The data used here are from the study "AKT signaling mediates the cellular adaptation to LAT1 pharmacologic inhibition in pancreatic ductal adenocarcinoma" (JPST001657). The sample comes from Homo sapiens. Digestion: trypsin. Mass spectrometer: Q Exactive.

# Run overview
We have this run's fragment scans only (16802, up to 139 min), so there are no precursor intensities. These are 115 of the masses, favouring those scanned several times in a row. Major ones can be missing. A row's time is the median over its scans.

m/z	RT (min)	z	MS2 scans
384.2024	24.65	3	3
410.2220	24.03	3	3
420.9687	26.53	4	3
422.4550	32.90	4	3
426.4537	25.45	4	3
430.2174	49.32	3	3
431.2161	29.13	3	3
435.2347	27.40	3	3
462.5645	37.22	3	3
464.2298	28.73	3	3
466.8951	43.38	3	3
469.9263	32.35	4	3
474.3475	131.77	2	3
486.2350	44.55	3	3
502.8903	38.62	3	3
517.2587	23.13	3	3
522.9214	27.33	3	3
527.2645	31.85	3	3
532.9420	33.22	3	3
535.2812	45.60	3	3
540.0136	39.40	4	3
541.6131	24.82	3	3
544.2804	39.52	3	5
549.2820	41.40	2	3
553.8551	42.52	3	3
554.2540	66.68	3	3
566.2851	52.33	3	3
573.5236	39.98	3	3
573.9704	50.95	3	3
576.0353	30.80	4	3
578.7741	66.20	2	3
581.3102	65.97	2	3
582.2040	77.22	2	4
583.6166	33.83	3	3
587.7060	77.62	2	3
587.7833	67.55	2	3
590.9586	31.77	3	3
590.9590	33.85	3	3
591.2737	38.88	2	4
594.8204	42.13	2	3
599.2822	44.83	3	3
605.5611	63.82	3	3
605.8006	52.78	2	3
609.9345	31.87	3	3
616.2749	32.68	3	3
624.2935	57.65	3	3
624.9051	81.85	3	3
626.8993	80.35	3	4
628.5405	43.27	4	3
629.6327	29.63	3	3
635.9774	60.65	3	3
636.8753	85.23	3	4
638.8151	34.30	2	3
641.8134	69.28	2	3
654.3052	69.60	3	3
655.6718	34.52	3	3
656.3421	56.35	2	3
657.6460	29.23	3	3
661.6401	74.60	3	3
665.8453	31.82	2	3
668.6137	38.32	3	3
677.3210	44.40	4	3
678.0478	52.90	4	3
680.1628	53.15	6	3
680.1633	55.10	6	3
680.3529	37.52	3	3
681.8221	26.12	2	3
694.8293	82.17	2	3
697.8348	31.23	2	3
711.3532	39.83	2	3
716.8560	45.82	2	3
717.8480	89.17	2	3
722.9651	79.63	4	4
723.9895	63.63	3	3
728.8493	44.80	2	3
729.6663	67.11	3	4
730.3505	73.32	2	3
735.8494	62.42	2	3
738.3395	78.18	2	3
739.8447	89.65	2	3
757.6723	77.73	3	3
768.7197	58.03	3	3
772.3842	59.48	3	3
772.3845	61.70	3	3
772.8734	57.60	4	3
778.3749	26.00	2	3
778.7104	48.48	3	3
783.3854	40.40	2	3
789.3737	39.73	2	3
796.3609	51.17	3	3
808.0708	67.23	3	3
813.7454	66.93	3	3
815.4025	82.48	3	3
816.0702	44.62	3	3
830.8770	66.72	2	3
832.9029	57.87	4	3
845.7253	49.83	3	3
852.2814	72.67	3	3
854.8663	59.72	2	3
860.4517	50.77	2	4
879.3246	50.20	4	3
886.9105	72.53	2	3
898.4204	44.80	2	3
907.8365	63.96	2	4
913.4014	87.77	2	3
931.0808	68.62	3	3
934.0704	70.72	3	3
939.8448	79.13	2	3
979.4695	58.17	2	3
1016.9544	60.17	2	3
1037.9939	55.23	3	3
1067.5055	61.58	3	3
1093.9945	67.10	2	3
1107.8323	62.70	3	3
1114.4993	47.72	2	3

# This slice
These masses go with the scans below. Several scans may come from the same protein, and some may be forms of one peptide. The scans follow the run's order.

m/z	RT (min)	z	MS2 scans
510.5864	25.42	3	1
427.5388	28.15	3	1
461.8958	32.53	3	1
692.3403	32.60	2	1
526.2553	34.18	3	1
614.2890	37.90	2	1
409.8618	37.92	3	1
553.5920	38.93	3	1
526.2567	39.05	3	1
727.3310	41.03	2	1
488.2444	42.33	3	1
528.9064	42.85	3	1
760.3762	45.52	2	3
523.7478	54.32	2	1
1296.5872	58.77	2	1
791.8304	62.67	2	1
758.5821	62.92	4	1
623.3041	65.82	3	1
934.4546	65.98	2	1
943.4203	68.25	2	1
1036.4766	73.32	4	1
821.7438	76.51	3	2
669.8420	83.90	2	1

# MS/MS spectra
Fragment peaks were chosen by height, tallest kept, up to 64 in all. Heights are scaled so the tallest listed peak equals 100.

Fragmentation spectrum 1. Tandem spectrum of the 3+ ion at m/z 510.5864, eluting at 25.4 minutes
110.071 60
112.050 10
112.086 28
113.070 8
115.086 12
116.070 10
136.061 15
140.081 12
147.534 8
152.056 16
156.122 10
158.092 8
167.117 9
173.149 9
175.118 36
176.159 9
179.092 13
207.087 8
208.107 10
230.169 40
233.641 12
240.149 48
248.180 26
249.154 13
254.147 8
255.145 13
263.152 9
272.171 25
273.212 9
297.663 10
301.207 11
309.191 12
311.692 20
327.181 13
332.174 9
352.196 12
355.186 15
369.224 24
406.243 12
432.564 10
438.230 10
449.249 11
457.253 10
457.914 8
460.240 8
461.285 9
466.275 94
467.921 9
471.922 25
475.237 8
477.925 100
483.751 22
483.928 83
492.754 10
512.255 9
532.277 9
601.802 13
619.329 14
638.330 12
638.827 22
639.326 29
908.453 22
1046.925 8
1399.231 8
Labelled peaks: y1 (175.118); y2 (272.171); y3 (369.224); y4 (466.275); y4(2+) (233.641); y5(2+) (311.692); b1 (301.207); y1-NH3 (158.092); y2-NH3 (255.145); y3-NH3 (352.196); y4-NH3 (449.249); y8-NH3 (908.453); b3-H3PO4(2+) (254.147); b4-H3PO4(2+) (297.663); b7-H3PO4(2+) (483.751); b8-H3PO4(2+) (532.277); a1 (273.212); prec-H3PO4(3+) (477.925); immonium H (110.071); immonium R-NH3 (112.086); intact tag (230.169)
Best match: [+229.1629]-AS[+79.9663]HSSERPPPR
Posterior probability: 0.95
Protein: Protein transport protein Sec16A (SEC16A, O15027)

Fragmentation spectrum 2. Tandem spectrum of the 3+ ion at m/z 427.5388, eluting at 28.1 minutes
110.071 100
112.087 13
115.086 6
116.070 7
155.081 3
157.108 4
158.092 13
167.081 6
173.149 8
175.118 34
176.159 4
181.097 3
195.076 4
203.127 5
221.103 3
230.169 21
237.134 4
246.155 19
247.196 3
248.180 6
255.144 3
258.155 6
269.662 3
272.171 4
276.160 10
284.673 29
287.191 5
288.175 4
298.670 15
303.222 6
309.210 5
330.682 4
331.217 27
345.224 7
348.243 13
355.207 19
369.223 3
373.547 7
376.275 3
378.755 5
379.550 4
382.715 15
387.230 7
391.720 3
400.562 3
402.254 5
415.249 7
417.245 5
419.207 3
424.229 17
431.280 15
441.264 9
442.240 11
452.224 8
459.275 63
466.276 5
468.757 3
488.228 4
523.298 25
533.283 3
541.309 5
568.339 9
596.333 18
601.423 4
Labelled peaks: y1 (175.118); y3 (419.207); b1 (331.217); b2 (459.275); b3 (596.333); b3(2+) (298.670); y1-H2O (157.108); y1-NH3 (158.092); y2-CH4SO (258.155); y3-CH4SO (355.207); y4-H3PO4 (488.228); b2-H2O (441.264); b5-H3PO4(2+) (382.715); a1 (303.222); a2 (431.280); a3 (568.339); internal HV (237.134); immonium H (110.071); immonium R-NH3 (112.087); intact tag (230.169)
Best match: [+229.1629]-TQHVS[+79.9663]PM[+15.9949]R
Posterior probability: 0.95
Protein: Elongation factor 1-delta (EEF1D, P29692)

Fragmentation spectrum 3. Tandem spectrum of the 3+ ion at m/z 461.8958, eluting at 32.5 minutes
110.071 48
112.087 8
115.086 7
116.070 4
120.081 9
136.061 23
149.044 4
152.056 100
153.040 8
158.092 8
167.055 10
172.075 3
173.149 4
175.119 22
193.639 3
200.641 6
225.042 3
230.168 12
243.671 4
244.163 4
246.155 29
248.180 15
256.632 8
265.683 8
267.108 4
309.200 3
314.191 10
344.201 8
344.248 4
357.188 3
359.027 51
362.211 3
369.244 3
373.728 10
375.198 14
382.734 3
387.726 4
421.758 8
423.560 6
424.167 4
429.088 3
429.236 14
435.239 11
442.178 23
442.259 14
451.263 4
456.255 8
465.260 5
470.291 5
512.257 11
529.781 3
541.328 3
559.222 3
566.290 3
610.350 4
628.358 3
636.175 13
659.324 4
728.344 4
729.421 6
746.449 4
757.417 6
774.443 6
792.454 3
Labelled peaks: y1 (175.119); y2 (246.155); y3 (375.198); y4 (512.257); y4(2+) (256.632); y5 (659.324); b1(2+) (193.639); b2(2+) (244.163); y1-NH3 (158.092); y3-H2O (357.188); y6-H3PO4 (728.344); b2-NH3 (470.291); b3-NH3 (541.328); b4-H3PO4(2+) (314.191); b5-H3PO4 (774.443); b5-H3PO4(2+) (387.726); b6-H3PO4(2+) (456.255); prec-H3PO4(3+) (429.236); immonium H (110.071); immonium R-NH3 (112.087); immonium F (120.081); intact tag (230.168)
Best match: [+229.1629]-RTAS[+79.9663]FHEAR
Posterior probability: 0.99
Protein: Thrombospondin type-1 domain-containing protein 1 (THSD1, Q9NS62)

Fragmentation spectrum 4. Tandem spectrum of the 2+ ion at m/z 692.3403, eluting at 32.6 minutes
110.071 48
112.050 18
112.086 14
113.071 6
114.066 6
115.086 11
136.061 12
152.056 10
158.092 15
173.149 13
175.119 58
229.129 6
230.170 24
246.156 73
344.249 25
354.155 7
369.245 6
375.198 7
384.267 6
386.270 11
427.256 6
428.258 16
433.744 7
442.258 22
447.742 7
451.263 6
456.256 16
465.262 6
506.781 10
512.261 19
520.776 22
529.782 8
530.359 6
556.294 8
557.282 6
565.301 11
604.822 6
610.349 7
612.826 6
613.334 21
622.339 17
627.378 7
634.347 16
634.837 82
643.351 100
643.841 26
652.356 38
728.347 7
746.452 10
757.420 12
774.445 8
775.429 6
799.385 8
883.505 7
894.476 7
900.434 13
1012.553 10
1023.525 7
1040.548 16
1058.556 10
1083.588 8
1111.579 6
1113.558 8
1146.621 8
The same neutral mass as scan 3, in a different charge state and at about the same time. Recurring here: scan 3's y1, y2, y3 and y4.
Labelled peaks: y1 (175.119); y2 (246.156); y3 (375.198); y4 (512.261); b1 (386.270); y1-NH3 (158.092); y2-NH3 (229.129); y6-H3PO4 (728.347); y7-H3PO4 (799.385); y8-H3PO4 (900.434); b4-H3PO4 (627.378); b5-H3PO4 (774.445); b6-H3PO4(2+) (456.256); b7-H3PO4 (1040.548); b7-H3PO4(2+) (520.776); b8-H3PO4 (1111.579); b8-H3PO4(2+) (556.294); a3 (530.359); prec-H3PO4(2+) (643.351); immonium H (110.071); immonium R-NH3 (112.086); intact tag (230.170)
Best match: [+229.1629]-RTAS[+79.9663]FHEAR
Posterior probability: 0.95
Protein: Thrombospondin type-1 domain-containing protein 1 (THSD1, Q9NS62)

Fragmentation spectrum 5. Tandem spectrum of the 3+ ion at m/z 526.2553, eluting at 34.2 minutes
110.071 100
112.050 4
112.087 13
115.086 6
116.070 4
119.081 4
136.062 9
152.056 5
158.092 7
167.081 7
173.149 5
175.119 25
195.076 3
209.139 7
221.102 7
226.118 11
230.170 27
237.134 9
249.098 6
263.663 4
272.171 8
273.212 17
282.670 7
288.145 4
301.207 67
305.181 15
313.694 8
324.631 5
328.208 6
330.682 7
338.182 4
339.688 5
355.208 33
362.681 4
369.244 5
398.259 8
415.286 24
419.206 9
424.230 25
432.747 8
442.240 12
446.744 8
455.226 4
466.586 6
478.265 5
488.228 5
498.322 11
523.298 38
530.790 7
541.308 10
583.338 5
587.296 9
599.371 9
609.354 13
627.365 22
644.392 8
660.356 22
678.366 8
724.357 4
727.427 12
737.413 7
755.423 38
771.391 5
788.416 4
Compared with scan 2, the neutral mass is about 296.15 Da heavier. Recurring here: that scan's y1 and y3. Shifted by that mass, divided by the ion's charge: scan 2's b1 to 627.365 (b4 here), b2 to 755.423 (b5 here), b3(2+) to 446.744 (b6(2+) here).
Labelled peaks: y1 (175.119); y3 (419.206); b1 (301.207); b2 (398.259); b4 (627.365); b5 (755.423); b6(2+) (446.744); y1-NH3 (158.092); y3-CH4SO (355.208); y4-H3PO4 (488.228); y5-H3PO4 (587.296); y6-H3PO4 (724.357); y6-H3PO4(2+) (362.681); b4-H2O (609.354); b5-H2O (737.413); b8-H3PO4(2+) (530.790); a1 (273.212); a3 (498.322); a4 (599.371); a5 (727.427); internal HV-CO (209.139); internal PQ (226.118); internal HV (237.134); internal PQTQ (455.226); immonium H (110.071); immonium R-NH3 (112.087); intact tag (230.170)
Best match: [+229.1629]-APQTQHVS[+79.9663]PM[+15.9949]R
Posterior probability: 0.99
Protein: Elongation factor 1-delta (EEF1D, P29692)

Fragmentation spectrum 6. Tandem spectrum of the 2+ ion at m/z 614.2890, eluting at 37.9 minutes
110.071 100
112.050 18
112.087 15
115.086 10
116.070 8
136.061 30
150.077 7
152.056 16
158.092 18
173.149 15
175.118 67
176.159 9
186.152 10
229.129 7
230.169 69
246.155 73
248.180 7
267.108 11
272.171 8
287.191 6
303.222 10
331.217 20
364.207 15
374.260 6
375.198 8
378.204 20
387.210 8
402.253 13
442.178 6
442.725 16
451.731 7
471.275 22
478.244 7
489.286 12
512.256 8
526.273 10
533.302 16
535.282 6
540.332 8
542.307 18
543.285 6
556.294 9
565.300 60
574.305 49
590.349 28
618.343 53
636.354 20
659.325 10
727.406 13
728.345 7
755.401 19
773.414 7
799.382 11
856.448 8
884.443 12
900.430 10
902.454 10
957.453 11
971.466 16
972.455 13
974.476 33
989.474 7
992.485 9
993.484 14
Relative to scan 3, this peptide measures about 156.10 Da lighter. Recurring here: that scan's y1, y2, y3, y4 and y5.
Labelled peaks: y1 (175.118); y2 (246.155); y3 (375.198); y4 (512.256); y5 (659.325); b1 (331.217); b2 (402.253); y1-NH3 (158.092); y2-NH3 (229.129); y6-H3PO4 (728.345); y7-H3PO4 (799.382); b3-H3PO4 (471.275); b4-H3PO4 (618.343); b5-H3PO4 (755.401); b5-H3PO4(2+) (378.204); b6-H3PO4 (884.443); b6-H3PO4(2+) (442.725); b7-H3PO4(2+) (478.244); a1 (303.222); a2 (374.260); prec-H3PO4(2+) (565.300); internal HE (267.108); immonium H (110.071); immonium R-NH3 (112.087); intact tag (230.169)
Best match: [+229.1629]-TAS[+79.9663]FHEAR
Posterior probability: 0.99
Protein: Thrombospondin type-1 domain-containing protein 1 (THSD1, Q9NS62)

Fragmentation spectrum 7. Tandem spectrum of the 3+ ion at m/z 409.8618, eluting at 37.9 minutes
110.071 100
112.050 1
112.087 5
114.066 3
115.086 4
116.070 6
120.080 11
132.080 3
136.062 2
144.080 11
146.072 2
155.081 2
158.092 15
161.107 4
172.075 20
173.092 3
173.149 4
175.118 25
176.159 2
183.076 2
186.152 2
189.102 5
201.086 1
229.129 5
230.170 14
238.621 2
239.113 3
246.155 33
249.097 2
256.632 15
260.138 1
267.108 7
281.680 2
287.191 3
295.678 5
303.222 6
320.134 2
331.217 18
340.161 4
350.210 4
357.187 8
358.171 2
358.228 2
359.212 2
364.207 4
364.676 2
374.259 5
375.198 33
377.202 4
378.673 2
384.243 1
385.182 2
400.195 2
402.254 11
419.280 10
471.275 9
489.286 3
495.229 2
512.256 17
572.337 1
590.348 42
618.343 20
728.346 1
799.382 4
The same neutral mass as scan 6, at another charge and at about the same time. Recurring here: that scan's b1, b2, y1, y2, y3 and y4.
Labelled peaks: y1 (175.118); y2 (246.155); y3 (375.198); y4 (512.256); y4(2+) (256.632); b1 (331.217); b2 (402.254); y1-NH3 (158.092); y2-NH3 (229.129); y3-H2O (357.187); y3-NH3 (358.171); y4-NH3 (495.229); y6-H3PO4 (728.346); y6-H3PO4(2+) (364.676); y7-H3PO4 (799.382); y7-H3PO4(2+) (400.195); b2-H2O (384.243); b3-H3PO4 (471.275); b4-H3PO4 (618.343); a1 (303.222); a2 (374.259); prec-H3PO4(3+) (377.202); internal EA-CO (173.092); internal EA-H2O (183.076); internal EA (201.086); internal HE-CO (239.113); internal HE-H2O (249.097); internal HE (267.108); immonium H (110.071); immonium R-NH3 (112.087); immonium F (120.080); intact tag (230.170)
Best match: [+229.1629]-TAS[+79.9663]FHEAR
Posterior probability: 0.99
Protein: Thrombospondin type-1 domain-containing protein 1 (THSD1, Q9NS62)

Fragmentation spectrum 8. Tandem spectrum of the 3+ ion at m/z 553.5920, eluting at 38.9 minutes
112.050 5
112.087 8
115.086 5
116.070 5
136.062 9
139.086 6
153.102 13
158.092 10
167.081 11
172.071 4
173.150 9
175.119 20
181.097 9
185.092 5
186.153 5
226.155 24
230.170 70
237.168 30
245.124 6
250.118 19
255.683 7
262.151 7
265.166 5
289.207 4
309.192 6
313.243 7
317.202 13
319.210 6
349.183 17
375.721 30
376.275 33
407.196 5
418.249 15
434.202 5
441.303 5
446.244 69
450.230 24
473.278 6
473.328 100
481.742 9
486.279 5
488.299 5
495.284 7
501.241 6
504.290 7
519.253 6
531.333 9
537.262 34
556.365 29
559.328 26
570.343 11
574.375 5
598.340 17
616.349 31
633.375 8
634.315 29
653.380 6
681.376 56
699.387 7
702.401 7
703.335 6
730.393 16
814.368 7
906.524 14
Labelled peaks: y1 (175.119); y2 (262.151); y3 (349.183); y4 (450.230); y5 (537.262); y6 (634.315); b1 (317.202); b2 (446.244); b3 (559.328); b4 (616.349); b5 (730.393); y1-NH3 (158.092); y2-NH3 (245.124); y5-H2O (519.253); y7-H3PO4 (703.335); b4-H2O (598.340); a1 (289.207); a2 (418.249); a3 (531.333); a5 (702.401); immonium R-NH3 (112.087); intact tag (230.170)
Best match: [+229.1629]-SELGNQS[+79.9663]PSTSSR
Posterior probability: 0.99
Protein: Torsin-1A-interacting protein 1 (TOR1AIP1, Q5JTV8)

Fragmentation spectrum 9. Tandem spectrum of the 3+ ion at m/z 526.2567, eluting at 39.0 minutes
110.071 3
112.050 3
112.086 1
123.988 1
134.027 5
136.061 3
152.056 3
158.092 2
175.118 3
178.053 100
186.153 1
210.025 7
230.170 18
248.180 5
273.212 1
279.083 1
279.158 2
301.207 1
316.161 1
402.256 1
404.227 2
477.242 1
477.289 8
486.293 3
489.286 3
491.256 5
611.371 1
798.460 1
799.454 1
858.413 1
Labelled peaks: y1 (175.118); b2 (486.293); b5 (799.454); y1-NH3 (158.092); immonium R-NH3 (112.086); intact tag (230.170)
Best match: [+229.1629]-QQLEAVSY[+79.9663]SSR
Posterior probability: 0.20
Could also be: [+229.1629]-QQLEAVS[+79.9663]YSSR, 0.10; [+229.1629]-QQLEAVSYS[+79.9663]SR, 0.05; [+229.1629]-QQLEAVSYSS[+79.9663]R, 0.05
Protein: Renalase (RNLS, Q5VYX0), if the peptide is right

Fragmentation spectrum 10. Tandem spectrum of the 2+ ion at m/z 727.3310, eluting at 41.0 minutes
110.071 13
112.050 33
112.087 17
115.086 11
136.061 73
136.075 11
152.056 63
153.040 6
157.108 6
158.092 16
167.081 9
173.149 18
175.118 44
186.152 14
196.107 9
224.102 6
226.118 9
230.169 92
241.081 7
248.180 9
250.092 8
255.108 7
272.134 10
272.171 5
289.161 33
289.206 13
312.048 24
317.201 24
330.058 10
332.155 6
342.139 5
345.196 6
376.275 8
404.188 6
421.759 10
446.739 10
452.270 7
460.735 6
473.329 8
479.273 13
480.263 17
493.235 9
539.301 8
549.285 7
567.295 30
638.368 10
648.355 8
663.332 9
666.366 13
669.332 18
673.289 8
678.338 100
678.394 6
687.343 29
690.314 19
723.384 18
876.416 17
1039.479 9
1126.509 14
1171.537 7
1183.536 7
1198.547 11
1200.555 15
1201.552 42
Labelled peaks: y1 (175.118); y5 (493.235); b1 (317.201); b2 (480.263); b3 (567.295); b4 (666.366); b5 (723.384); y1-H2O (157.108); y1-NH3 (158.092); y3-NH3 (332.155); y8-H3PO4 (690.314); y10-H3PO4 (876.416); y11-H3PO4 (1039.479); b3-H2O (549.285); b4-H2O (648.355); a1 (289.206); a2 (452.270); a3 (539.301); a4 (638.368); prec-H3PO4(2+) (678.338); immonium R-NH3 (112.087); immonium Y (136.075); intact tag (230.169)
Best match: [+229.1629]-SYSVGAS[+79.9663]GSSSR
Posterior probability: 0.98
Protein: Cleavage and polyadenylation specificity factor subunit 7 (CPSF7, Q8N684)

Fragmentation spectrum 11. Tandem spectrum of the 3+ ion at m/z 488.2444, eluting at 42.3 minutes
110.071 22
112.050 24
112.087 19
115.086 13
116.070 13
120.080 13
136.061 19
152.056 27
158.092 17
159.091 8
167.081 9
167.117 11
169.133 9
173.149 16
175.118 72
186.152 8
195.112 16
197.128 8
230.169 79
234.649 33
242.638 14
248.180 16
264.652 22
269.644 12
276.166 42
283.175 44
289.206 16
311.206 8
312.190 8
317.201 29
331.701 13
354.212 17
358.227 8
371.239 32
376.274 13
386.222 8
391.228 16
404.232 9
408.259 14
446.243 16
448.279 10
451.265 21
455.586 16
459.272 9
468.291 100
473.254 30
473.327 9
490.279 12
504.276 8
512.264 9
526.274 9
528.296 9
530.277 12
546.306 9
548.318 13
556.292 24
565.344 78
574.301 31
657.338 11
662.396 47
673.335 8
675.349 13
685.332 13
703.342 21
Labelled peaks: y1 (175.118); y3 (371.239); y4 (468.291); y4(2+) (234.649); y5 (565.344); y5(2+) (283.175); y6 (662.396); y6(2+) (331.701); b1 (317.201); b2 (404.232); y1-NH3 (158.092); y3-NH3 (354.212); y4-NH3 (451.265); y5-NH3 (548.318); b2-H2O (386.222); b3-H3PO4 (473.254); b4-H3PO4 (574.301); b5-H3PO4 (703.342); a1 (289.206); prec-H3PO4(3+) (455.586); internal PP-CO (167.117); internal PV-CO (169.133); internal PP (195.112); internal PV (197.128); immonium R-NH3 (112.087); intact tag (230.169)
Best match: [+229.1629]-SSS[+79.9663]TEPPPPVR
Posterior probability: 0.70
Could also be: [+229.1629]-SSST[+79.9663]EPPPPVR, 0.20; [+229.1629]-SS[+79.9663]STEPPPPVR, 0.05
Protein: Cleavage and polyadenylation specificity factor subunit 7 (CPSF7, Q8N684)

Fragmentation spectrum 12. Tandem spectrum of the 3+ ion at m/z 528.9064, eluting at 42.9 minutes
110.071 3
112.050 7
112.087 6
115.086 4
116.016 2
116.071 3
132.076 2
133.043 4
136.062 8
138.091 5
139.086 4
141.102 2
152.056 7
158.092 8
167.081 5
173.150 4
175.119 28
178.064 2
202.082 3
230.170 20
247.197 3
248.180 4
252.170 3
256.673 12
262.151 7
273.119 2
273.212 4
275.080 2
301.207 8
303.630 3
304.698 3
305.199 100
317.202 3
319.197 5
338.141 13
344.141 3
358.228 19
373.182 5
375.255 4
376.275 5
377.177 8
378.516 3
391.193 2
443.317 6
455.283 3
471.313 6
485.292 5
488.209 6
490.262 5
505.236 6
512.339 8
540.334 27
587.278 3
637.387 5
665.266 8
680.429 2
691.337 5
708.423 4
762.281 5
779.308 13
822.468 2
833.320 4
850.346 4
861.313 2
Labelled peaks: y1 (175.119); y3 (377.177); y4 (505.236); y5 (665.266); y6 (779.308); y7 (850.346); b1 (301.207); b2 (358.228); b3 (471.313); y1-NH3 (158.092); y2-NH3 (273.119); y4-NH3 (488.209); y6-NH3 (762.281); y7-NH3 (833.320); b4-H3PO4 (540.334); b5-H3PO4 (637.387); b6-H3PO4 (708.423); b7-H3PO4 (822.468); a1 (273.212); a3 (443.317); immonium R-NH3 (112.087); immonium C(cam) (133.043); intact tag (230.170)
Best match: [+229.1629]-AGLS[+79.9663]PANC[+57.0215]QSDR
Posterior probability: 0.99
Protein: Ribosome biogenesis protein BMS1 homolog (BMS1, Q14692)

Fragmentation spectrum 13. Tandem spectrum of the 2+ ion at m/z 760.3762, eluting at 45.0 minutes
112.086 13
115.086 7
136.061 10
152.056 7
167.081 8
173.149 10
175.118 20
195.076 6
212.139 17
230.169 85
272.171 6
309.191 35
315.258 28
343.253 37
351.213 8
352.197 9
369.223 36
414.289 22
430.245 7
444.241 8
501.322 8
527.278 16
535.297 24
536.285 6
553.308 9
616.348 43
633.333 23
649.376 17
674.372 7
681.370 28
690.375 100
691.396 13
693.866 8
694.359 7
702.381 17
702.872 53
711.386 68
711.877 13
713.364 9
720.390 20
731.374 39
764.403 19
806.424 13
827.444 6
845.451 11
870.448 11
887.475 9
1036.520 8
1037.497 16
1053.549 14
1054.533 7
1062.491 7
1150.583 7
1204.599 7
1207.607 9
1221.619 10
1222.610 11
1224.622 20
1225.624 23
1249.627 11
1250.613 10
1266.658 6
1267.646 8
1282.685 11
Labelled peaks: y1 (175.118); y2 (272.171); y3 (369.223); b1 (343.253); b2 (414.289); b3 (501.322); b4 (616.348); b5 (731.374); b6 (887.475); b6(2+) (444.241); y3-H2O (351.213); y3-NH3 (352.197); y5-H3PO4 (535.297); y6-H3PO4 (691.396); y7-H3PO4 (806.424); b5-H2O (713.364); b6-NH3 (870.448); b8-H3PO4 (1053.549); b8-H3PO4(2+) (527.278); a1 (315.258); prec-H3PO4(2+) (711.386); immonium R-NH3 (112.086); intact tag (230.169)
Best match: [+229.1629]-LASDDRPS[+79.9663]PPR
Posterior probability: 0.99
Protein: RNA-binding protein 10 (RBM10, P98175)

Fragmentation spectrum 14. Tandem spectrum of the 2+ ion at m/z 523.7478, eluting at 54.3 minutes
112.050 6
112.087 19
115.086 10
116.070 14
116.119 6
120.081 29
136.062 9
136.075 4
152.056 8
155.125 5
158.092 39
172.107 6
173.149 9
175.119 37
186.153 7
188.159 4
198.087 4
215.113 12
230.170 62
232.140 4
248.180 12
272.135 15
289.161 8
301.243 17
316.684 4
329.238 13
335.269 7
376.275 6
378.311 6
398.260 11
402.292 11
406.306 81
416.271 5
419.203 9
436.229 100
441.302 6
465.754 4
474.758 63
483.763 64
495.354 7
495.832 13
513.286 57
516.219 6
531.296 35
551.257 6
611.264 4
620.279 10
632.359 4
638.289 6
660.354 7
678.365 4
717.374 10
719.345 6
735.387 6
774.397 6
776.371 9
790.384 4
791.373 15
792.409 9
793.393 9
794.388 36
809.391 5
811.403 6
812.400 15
Labelled peaks: y1 (175.119); y2 (232.140); y3 (289.161); y4 (436.229); y5 (551.257); b1 (329.238); b3 (611.264); y1-NH3 (158.092); y2-NH3 (215.113); y3-NH3 (272.135); y4-NH3 (419.203); y6-H3PO4 (620.279); b2-H3PO4 (398.260); b3-H3PO4 (513.286); b4-H3PO4 (660.354); b5-H3PO4 (717.374); b6-H3PO4 (774.397); a1 (301.243); prec-H3PO4(2+) (474.758); immonium R-NH3 (112.087); immonium F (120.081); intact tag (230.170)
Best match: [+229.1629]-VS[+79.9663]DFGGR
Posterior probability: 0.99
Protein: Replication protein A 70 kDa DNA-binding subunit (RPA1, P27694)

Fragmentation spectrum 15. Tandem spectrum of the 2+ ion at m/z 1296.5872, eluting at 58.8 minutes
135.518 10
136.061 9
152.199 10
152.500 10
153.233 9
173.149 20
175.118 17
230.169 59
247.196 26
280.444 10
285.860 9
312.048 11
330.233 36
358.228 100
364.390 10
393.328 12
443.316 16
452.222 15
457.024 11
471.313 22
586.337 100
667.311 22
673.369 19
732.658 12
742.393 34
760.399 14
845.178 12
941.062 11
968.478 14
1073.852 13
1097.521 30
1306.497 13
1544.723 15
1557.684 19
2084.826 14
Labelled peaks: y1 (175.118); y3 (452.222); y5 (667.311); y8 (968.478); y9 (1097.521); b1 (358.228); b2 (471.313); b3 (586.337); b4 (673.369); b5 (760.399); b5-H2O (742.393); a1 (330.233); a2 (443.316); intact tag (230.169)
Best match: [+229.1629]-QIDSSPVGGET[+79.9663]DETTVSQNYR
Posterior probability: 0.80
Could also be: [+229.1629]-QIDSS[+79.9663]PVGGETDETTVSQNYR, 0.20
Protein: Protein transport protein Sec16A (SEC16A, O15027)

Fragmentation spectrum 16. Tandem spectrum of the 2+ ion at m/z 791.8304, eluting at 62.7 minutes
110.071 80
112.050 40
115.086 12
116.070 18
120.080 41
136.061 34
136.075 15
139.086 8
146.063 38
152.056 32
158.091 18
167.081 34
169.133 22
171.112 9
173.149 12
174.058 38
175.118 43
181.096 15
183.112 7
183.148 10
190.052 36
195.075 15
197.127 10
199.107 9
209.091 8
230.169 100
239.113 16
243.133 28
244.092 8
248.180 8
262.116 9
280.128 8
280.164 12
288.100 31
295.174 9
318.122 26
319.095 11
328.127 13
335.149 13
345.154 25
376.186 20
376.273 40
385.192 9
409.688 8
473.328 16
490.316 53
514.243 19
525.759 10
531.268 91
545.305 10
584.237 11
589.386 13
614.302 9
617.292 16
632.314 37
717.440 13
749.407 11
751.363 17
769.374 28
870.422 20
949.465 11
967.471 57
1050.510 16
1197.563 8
Labelled peaks: y1 (175.118); y2 (335.149); y4 (531.268); y5 (632.314); y6 (769.374); y6(2+) (385.192); y7 (870.422); y8 (967.471); b1 (174.058); b2 (288.100); y1-NH3 (158.091); y2-NH3 (318.122); y4-NH3 (514.243); y5-H2O (614.302); y6-H2O (751.363); y6-H2O(2+) (376.186); y8-H2O (949.465); y9-H3PO4 (1050.510); y9-H3PO4(2+) (525.759); a1 (146.063); internal PV-CO (169.133); internal PT-CO (171.112); internal PT-H2O (181.096); internal PV (197.127); internal PT (199.107); internal TH (239.113); internal NF (262.116); immonium H (110.071); immonium F (120.080)
Best match: [+42.0106]-MNFT[+79.9663]PTHTPVC[+57.0215]R
Posterior probability: 0.99
Protein: Coiled-coil domain-containing protein 77 (CCDC77, Q9BR77)

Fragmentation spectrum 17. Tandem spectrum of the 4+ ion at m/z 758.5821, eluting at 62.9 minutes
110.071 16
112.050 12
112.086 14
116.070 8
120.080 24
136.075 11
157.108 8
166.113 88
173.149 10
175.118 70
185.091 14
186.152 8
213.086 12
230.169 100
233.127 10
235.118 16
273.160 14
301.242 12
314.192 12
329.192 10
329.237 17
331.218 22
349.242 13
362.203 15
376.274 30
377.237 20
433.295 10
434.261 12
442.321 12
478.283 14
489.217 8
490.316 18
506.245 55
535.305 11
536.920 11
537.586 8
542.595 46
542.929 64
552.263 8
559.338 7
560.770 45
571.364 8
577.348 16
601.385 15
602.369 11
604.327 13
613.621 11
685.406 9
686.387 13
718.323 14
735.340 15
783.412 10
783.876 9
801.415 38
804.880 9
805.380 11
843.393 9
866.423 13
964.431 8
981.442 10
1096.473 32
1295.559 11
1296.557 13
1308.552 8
Labelled peaks: y1 (175.118); y2 (331.218); y2(2+) (166.113); y4(2+) (273.160); y9(2+) (560.770); y13(3+) (542.595); b1 (377.237); b2 (478.283); b3 (535.305); y1-H2O (157.108); y2-NH3 (314.192); y7-NH3 (843.393); y13-NH3(2+) (804.880); b4-H3PO4 (604.327); b6-H3PO4 (866.423); b7-H3PO4 (981.442); b8-H3PO4 (1096.473); b10-H3PO4 (1308.552); a1 (349.242); internal DP-CO (185.091); internal DP (213.086); internal PH (235.118); internal DPHR (506.245); internal PDPHRD (718.323); immonium H (110.071); immonium R-NH3 (112.086); immonium F (120.080); immonium Y (136.075); intact tag (230.169); y13(3+) iso1 (542.929); y13-NH3(2+) iso1 (805.380)
Best match: [+229.1629]-FTGS[+79.9663]FDDDPDPHRDPYGEEVDRR
Posterior probability: 0.99
Protein: Protein transport protein Sec16A (SEC16A, O15027)

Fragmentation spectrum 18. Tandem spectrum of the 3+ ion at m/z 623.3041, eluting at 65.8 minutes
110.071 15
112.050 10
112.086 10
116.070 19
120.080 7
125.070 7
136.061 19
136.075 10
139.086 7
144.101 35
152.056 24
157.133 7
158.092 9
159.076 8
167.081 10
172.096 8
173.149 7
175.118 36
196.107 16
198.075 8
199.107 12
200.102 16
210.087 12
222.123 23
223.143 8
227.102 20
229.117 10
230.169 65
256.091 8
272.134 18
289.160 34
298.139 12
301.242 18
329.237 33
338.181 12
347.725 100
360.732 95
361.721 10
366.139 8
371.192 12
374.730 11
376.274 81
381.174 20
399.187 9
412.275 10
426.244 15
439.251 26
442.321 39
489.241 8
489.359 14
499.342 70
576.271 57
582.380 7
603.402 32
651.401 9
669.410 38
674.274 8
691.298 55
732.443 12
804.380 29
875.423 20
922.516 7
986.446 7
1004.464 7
Labelled peaks: y1 (175.118); y2 (289.160); y4 (489.241); y5 (576.271); y6 (691.298); y7 (804.380); y8 (875.423); y9 (1004.464); b1 (329.237); b2 (442.321); b3 (499.342); y1-NH3 (158.092); y2-NH3 (272.134); y6-NH3 (674.274); y9-H2O (986.446); b4-H2O (582.380); b5-H3PO4 (669.410); a1 (301.242); internal PEA (298.139); immonium R-NH3 (112.086); intact tag (230.169)
Best match: [+229.1629]-VLGTS[+79.9663]PEAIDSAENR
Posterior probability: 0.70
Could also be: [+229.1629]-VLGT[+79.9663]SPEAIDSAENR, 0.25
Protein: Multifunctional protein CAD (CAD, P27708)

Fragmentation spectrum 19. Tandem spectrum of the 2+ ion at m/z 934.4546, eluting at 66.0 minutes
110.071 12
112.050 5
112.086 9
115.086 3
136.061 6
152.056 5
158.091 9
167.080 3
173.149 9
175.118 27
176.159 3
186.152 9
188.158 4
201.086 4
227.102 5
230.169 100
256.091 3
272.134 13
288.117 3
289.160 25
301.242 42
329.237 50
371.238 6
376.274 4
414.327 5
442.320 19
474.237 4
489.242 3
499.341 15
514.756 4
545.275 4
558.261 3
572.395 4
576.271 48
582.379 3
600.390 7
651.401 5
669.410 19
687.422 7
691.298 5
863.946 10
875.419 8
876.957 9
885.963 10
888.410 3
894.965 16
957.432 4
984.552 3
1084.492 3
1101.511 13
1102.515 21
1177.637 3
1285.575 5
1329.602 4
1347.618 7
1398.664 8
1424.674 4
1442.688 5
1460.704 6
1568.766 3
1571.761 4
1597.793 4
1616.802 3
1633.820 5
Labelled peaks: y1 (175.118); y2 (289.160); y4 (489.242); y5 (576.271); y6 (691.298); y8 (875.419); y10 (1101.511); b1 (329.237); b2 (442.320); b3 (499.341); b4 (600.390); y1-NH3 (158.091); y2-NH3 (272.134); y5-H2O (558.261); y10-NH3 (1084.492); b4-H2O (582.379); b5-H3PO4 (669.410); a1 (301.242); a2 (414.327); a4 (572.395); internal EA (201.086); internal PE (227.102); internal SAE (288.117); immonium R-NH3 (112.086); intact tag (230.169)
Best match: [+229.1629]-VLGTS[+79.9663]PEAIDSAENR
Posterior probability: 0.99
Protein: Multifunctional protein CAD (CAD, P27708)

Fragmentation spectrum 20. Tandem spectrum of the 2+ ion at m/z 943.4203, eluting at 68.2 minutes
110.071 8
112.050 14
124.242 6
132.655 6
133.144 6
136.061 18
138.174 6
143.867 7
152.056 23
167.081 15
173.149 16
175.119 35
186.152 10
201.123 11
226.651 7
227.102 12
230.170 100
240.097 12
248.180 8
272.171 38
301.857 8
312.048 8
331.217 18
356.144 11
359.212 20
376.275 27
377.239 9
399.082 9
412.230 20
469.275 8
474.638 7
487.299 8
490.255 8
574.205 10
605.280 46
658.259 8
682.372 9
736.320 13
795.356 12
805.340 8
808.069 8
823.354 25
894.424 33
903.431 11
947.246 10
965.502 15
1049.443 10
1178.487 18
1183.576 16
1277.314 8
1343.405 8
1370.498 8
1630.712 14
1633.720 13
Labelled peaks: y1 (175.119); y2 (272.171); b1 (359.212); b2 (490.255); b3 (605.280); b4 (736.320); b5 (823.354); b7 (1049.443); b8 (1178.487); y4-H3PO4 (412.230); y9-H3PO4 (965.502); y11-H3PO4 (1183.576); b5-H2O (805.340); a1 (331.217); a5 (795.356); prec-H3PO4(2+) (894.424); internal PEE (356.144); intact tag (230.170)
Best match: [+229.1629]-EMDMSPEEVVAS[+79.9663]PR
Posterior probability: 0.99
Protein: E3 ubiquitin-protein ligase TRIM32 (TRIM32, Q13049)

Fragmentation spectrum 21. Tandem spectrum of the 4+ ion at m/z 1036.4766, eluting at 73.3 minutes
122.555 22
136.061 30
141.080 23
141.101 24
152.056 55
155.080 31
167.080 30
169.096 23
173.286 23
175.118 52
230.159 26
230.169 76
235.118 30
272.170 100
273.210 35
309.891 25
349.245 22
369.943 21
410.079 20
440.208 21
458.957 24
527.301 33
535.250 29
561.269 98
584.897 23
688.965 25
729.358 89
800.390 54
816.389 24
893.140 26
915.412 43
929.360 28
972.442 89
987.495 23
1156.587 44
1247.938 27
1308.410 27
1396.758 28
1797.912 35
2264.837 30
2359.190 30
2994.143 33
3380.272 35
Labelled peaks: y1 (175.118); y2 (272.170); b3 (561.269); b5 (729.358); b6 (800.390); b7 (915.412); b8 (972.442); y12-H3PO4 (1156.587); internal DLPN (440.208); intact tag (230.169)
Best match: [+229.1629]-DSEPAADGPAASEDPSATESDLPNPHVGEVSVLSSGS[+79.9663]PR via the M+2 peak
Posterior probability: 0.35
Could also be: [+229.1629]-DSEPAADGPAASEDPSATESDLPNPHVGEVSVLS[+79.9663]SGSPR via the M+2 peak, 0.10; [+229.1629]-DSEPAADGPAASEDPSATESDLPNPHVGEVSVLSS[+79.9663]GSPR via the M+2 peak, 0.10; [+229.1629]-DSEPAADGPAASEDPSATESDLPNPHVGEVS[+79.9663]VLSSGSPR via the M+2 peak, 0.05
Protein: Histone-lysine N-methyltransferase 2D (KMT2D, O14686), if the peptide is right

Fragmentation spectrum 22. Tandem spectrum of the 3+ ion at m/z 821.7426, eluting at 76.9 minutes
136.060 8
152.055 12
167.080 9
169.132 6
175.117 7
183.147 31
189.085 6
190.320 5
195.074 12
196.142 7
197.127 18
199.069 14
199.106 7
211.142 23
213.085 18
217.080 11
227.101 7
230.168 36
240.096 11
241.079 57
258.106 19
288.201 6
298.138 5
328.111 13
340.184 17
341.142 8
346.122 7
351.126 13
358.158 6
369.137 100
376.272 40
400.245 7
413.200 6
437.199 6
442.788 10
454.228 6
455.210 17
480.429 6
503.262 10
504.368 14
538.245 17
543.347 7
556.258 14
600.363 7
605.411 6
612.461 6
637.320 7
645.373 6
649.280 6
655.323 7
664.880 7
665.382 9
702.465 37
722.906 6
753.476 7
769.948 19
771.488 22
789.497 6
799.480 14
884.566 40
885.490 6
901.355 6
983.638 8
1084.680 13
Labelled peaks: no ion series assigned
Best match: unknown

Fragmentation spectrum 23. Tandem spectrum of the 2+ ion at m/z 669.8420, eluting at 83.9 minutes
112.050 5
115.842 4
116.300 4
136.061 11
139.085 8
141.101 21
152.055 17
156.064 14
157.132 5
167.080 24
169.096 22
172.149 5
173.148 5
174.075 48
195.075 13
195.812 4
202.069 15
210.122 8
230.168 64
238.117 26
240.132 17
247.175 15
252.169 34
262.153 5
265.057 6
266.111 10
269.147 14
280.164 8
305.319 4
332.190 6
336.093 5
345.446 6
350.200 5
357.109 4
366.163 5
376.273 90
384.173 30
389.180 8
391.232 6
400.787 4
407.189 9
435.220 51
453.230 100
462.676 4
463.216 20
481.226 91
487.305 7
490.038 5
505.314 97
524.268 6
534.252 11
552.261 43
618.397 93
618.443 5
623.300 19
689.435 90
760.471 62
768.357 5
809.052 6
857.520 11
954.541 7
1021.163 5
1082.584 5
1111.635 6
Labelled peaks: no ion series assigned
Best match: unidentified

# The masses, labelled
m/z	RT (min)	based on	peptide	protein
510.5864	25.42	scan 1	[+229.1629]-AS[+79.9663]HSSERPPPR	SEC16A
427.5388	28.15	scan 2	[+229.1629]-TQHVS[+79.9663]PM[+15.9949]R	EEF1D
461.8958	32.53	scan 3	[+229.1629]-RTAS[+79.9663]FHEAR	THSD1
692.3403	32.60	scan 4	[+229.1629]-RTAS[+79.9663]FHEAR	THSD1
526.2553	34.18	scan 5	[+229.1629]-APQTQHVS[+79.9663]PM[+15.9949]R	EEF1D
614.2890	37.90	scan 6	[+229.1629]-TAS[+79.9663]FHEAR	THSD1
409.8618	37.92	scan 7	[+229.1629]-TAS[+79.9663]FHEAR	THSD1
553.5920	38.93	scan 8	[+229.1629]-SELGNQS[+79.9663]PSTSSR	TOR1AIP1
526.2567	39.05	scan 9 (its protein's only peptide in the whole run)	[+229.1629]-QQLEAVSY[+79.9663]SSR (only a guess)	RNLS, if the peptide is right (rests on one peptide)
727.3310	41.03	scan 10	[+229.1629]-SYSVGAS[+79.9663]GSSSR	CPSF7
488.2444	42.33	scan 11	[+229.1629]-SSS[+79.9663]TEPPPPVR (site uncertain)	CPSF7
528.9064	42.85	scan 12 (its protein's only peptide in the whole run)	[+229.1629]-AGLS[+79.9663]PANC[+57.0215]QSDR	BMS1 (rests on one peptide)
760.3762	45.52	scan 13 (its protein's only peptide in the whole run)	[+229.1629]-LASDDRPS[+79.9663]PPR	RBM10 (rests on one peptide)
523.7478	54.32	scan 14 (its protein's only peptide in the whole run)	[+229.1629]-VS[+79.9663]DFGGR	RPA1 (rests on one peptide)
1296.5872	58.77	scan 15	[+229.1629]-QIDSSPVGGET[+79.9663]DETTVSQNYR (site uncertain)	SEC16A
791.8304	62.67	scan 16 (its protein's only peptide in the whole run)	[+42.0106]-MNFT[+79.9663]PTHTPVC[+57.0215]R	CCDC77 (rests on one peptide)
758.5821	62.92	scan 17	[+229.1629]-FTGS[+79.9663]FDDDPDPHRDPYGEEVDRR	SEC16A
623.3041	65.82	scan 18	[+229.1629]-VLGTS[+79.9663]PEAIDSAENR (site uncertain)	CAD
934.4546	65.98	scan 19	[+229.1629]-VLGTS[+79.9663]PEAIDSAENR	CAD
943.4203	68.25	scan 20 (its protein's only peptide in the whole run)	[+229.1629]-EMDMSPEEVVAS[+79.9663]PR	TRIM32 (rests on one peptide)
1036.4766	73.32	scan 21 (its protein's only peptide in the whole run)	[+229.1629]-DSEPAADGPAASEDPSATESDLPNPHVGEVSVLSSGS[+79.9663]PR via the M+2 peak (only a guess)	KMT2D, if the peptide is right (rests on one peptide)
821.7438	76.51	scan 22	unlabelled	-
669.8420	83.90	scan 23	unlabelled	-

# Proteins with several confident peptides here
- Scans 1, 15 and 17: 3 peptides of Protein transport protein Sec16A (SEC16A, O15027). These scans cover residues 565-585, 1225-1235 and 1324-1346 of its 2357 residues.
- Scans 2 and 5: 2 peptides of Elongation factor 1-delta (EEF1D, P29692). These scans cover residues 126-136 of its 281 residues.
- Scans 3, 4, 6 and 7: 2 peptides of Thrombospondin type-1 domain-containing protein 1 (THSD1, Q9NS62). These scans cover residues 652-660 of its 852 residues.
- Scans 10 and 11: 2 peptides of Cleavage and polyadenylation specificity factor subunit 7 (CPSF7, Q8N684). These scans cover residues 46-56 and 407-418 of its 471 residues.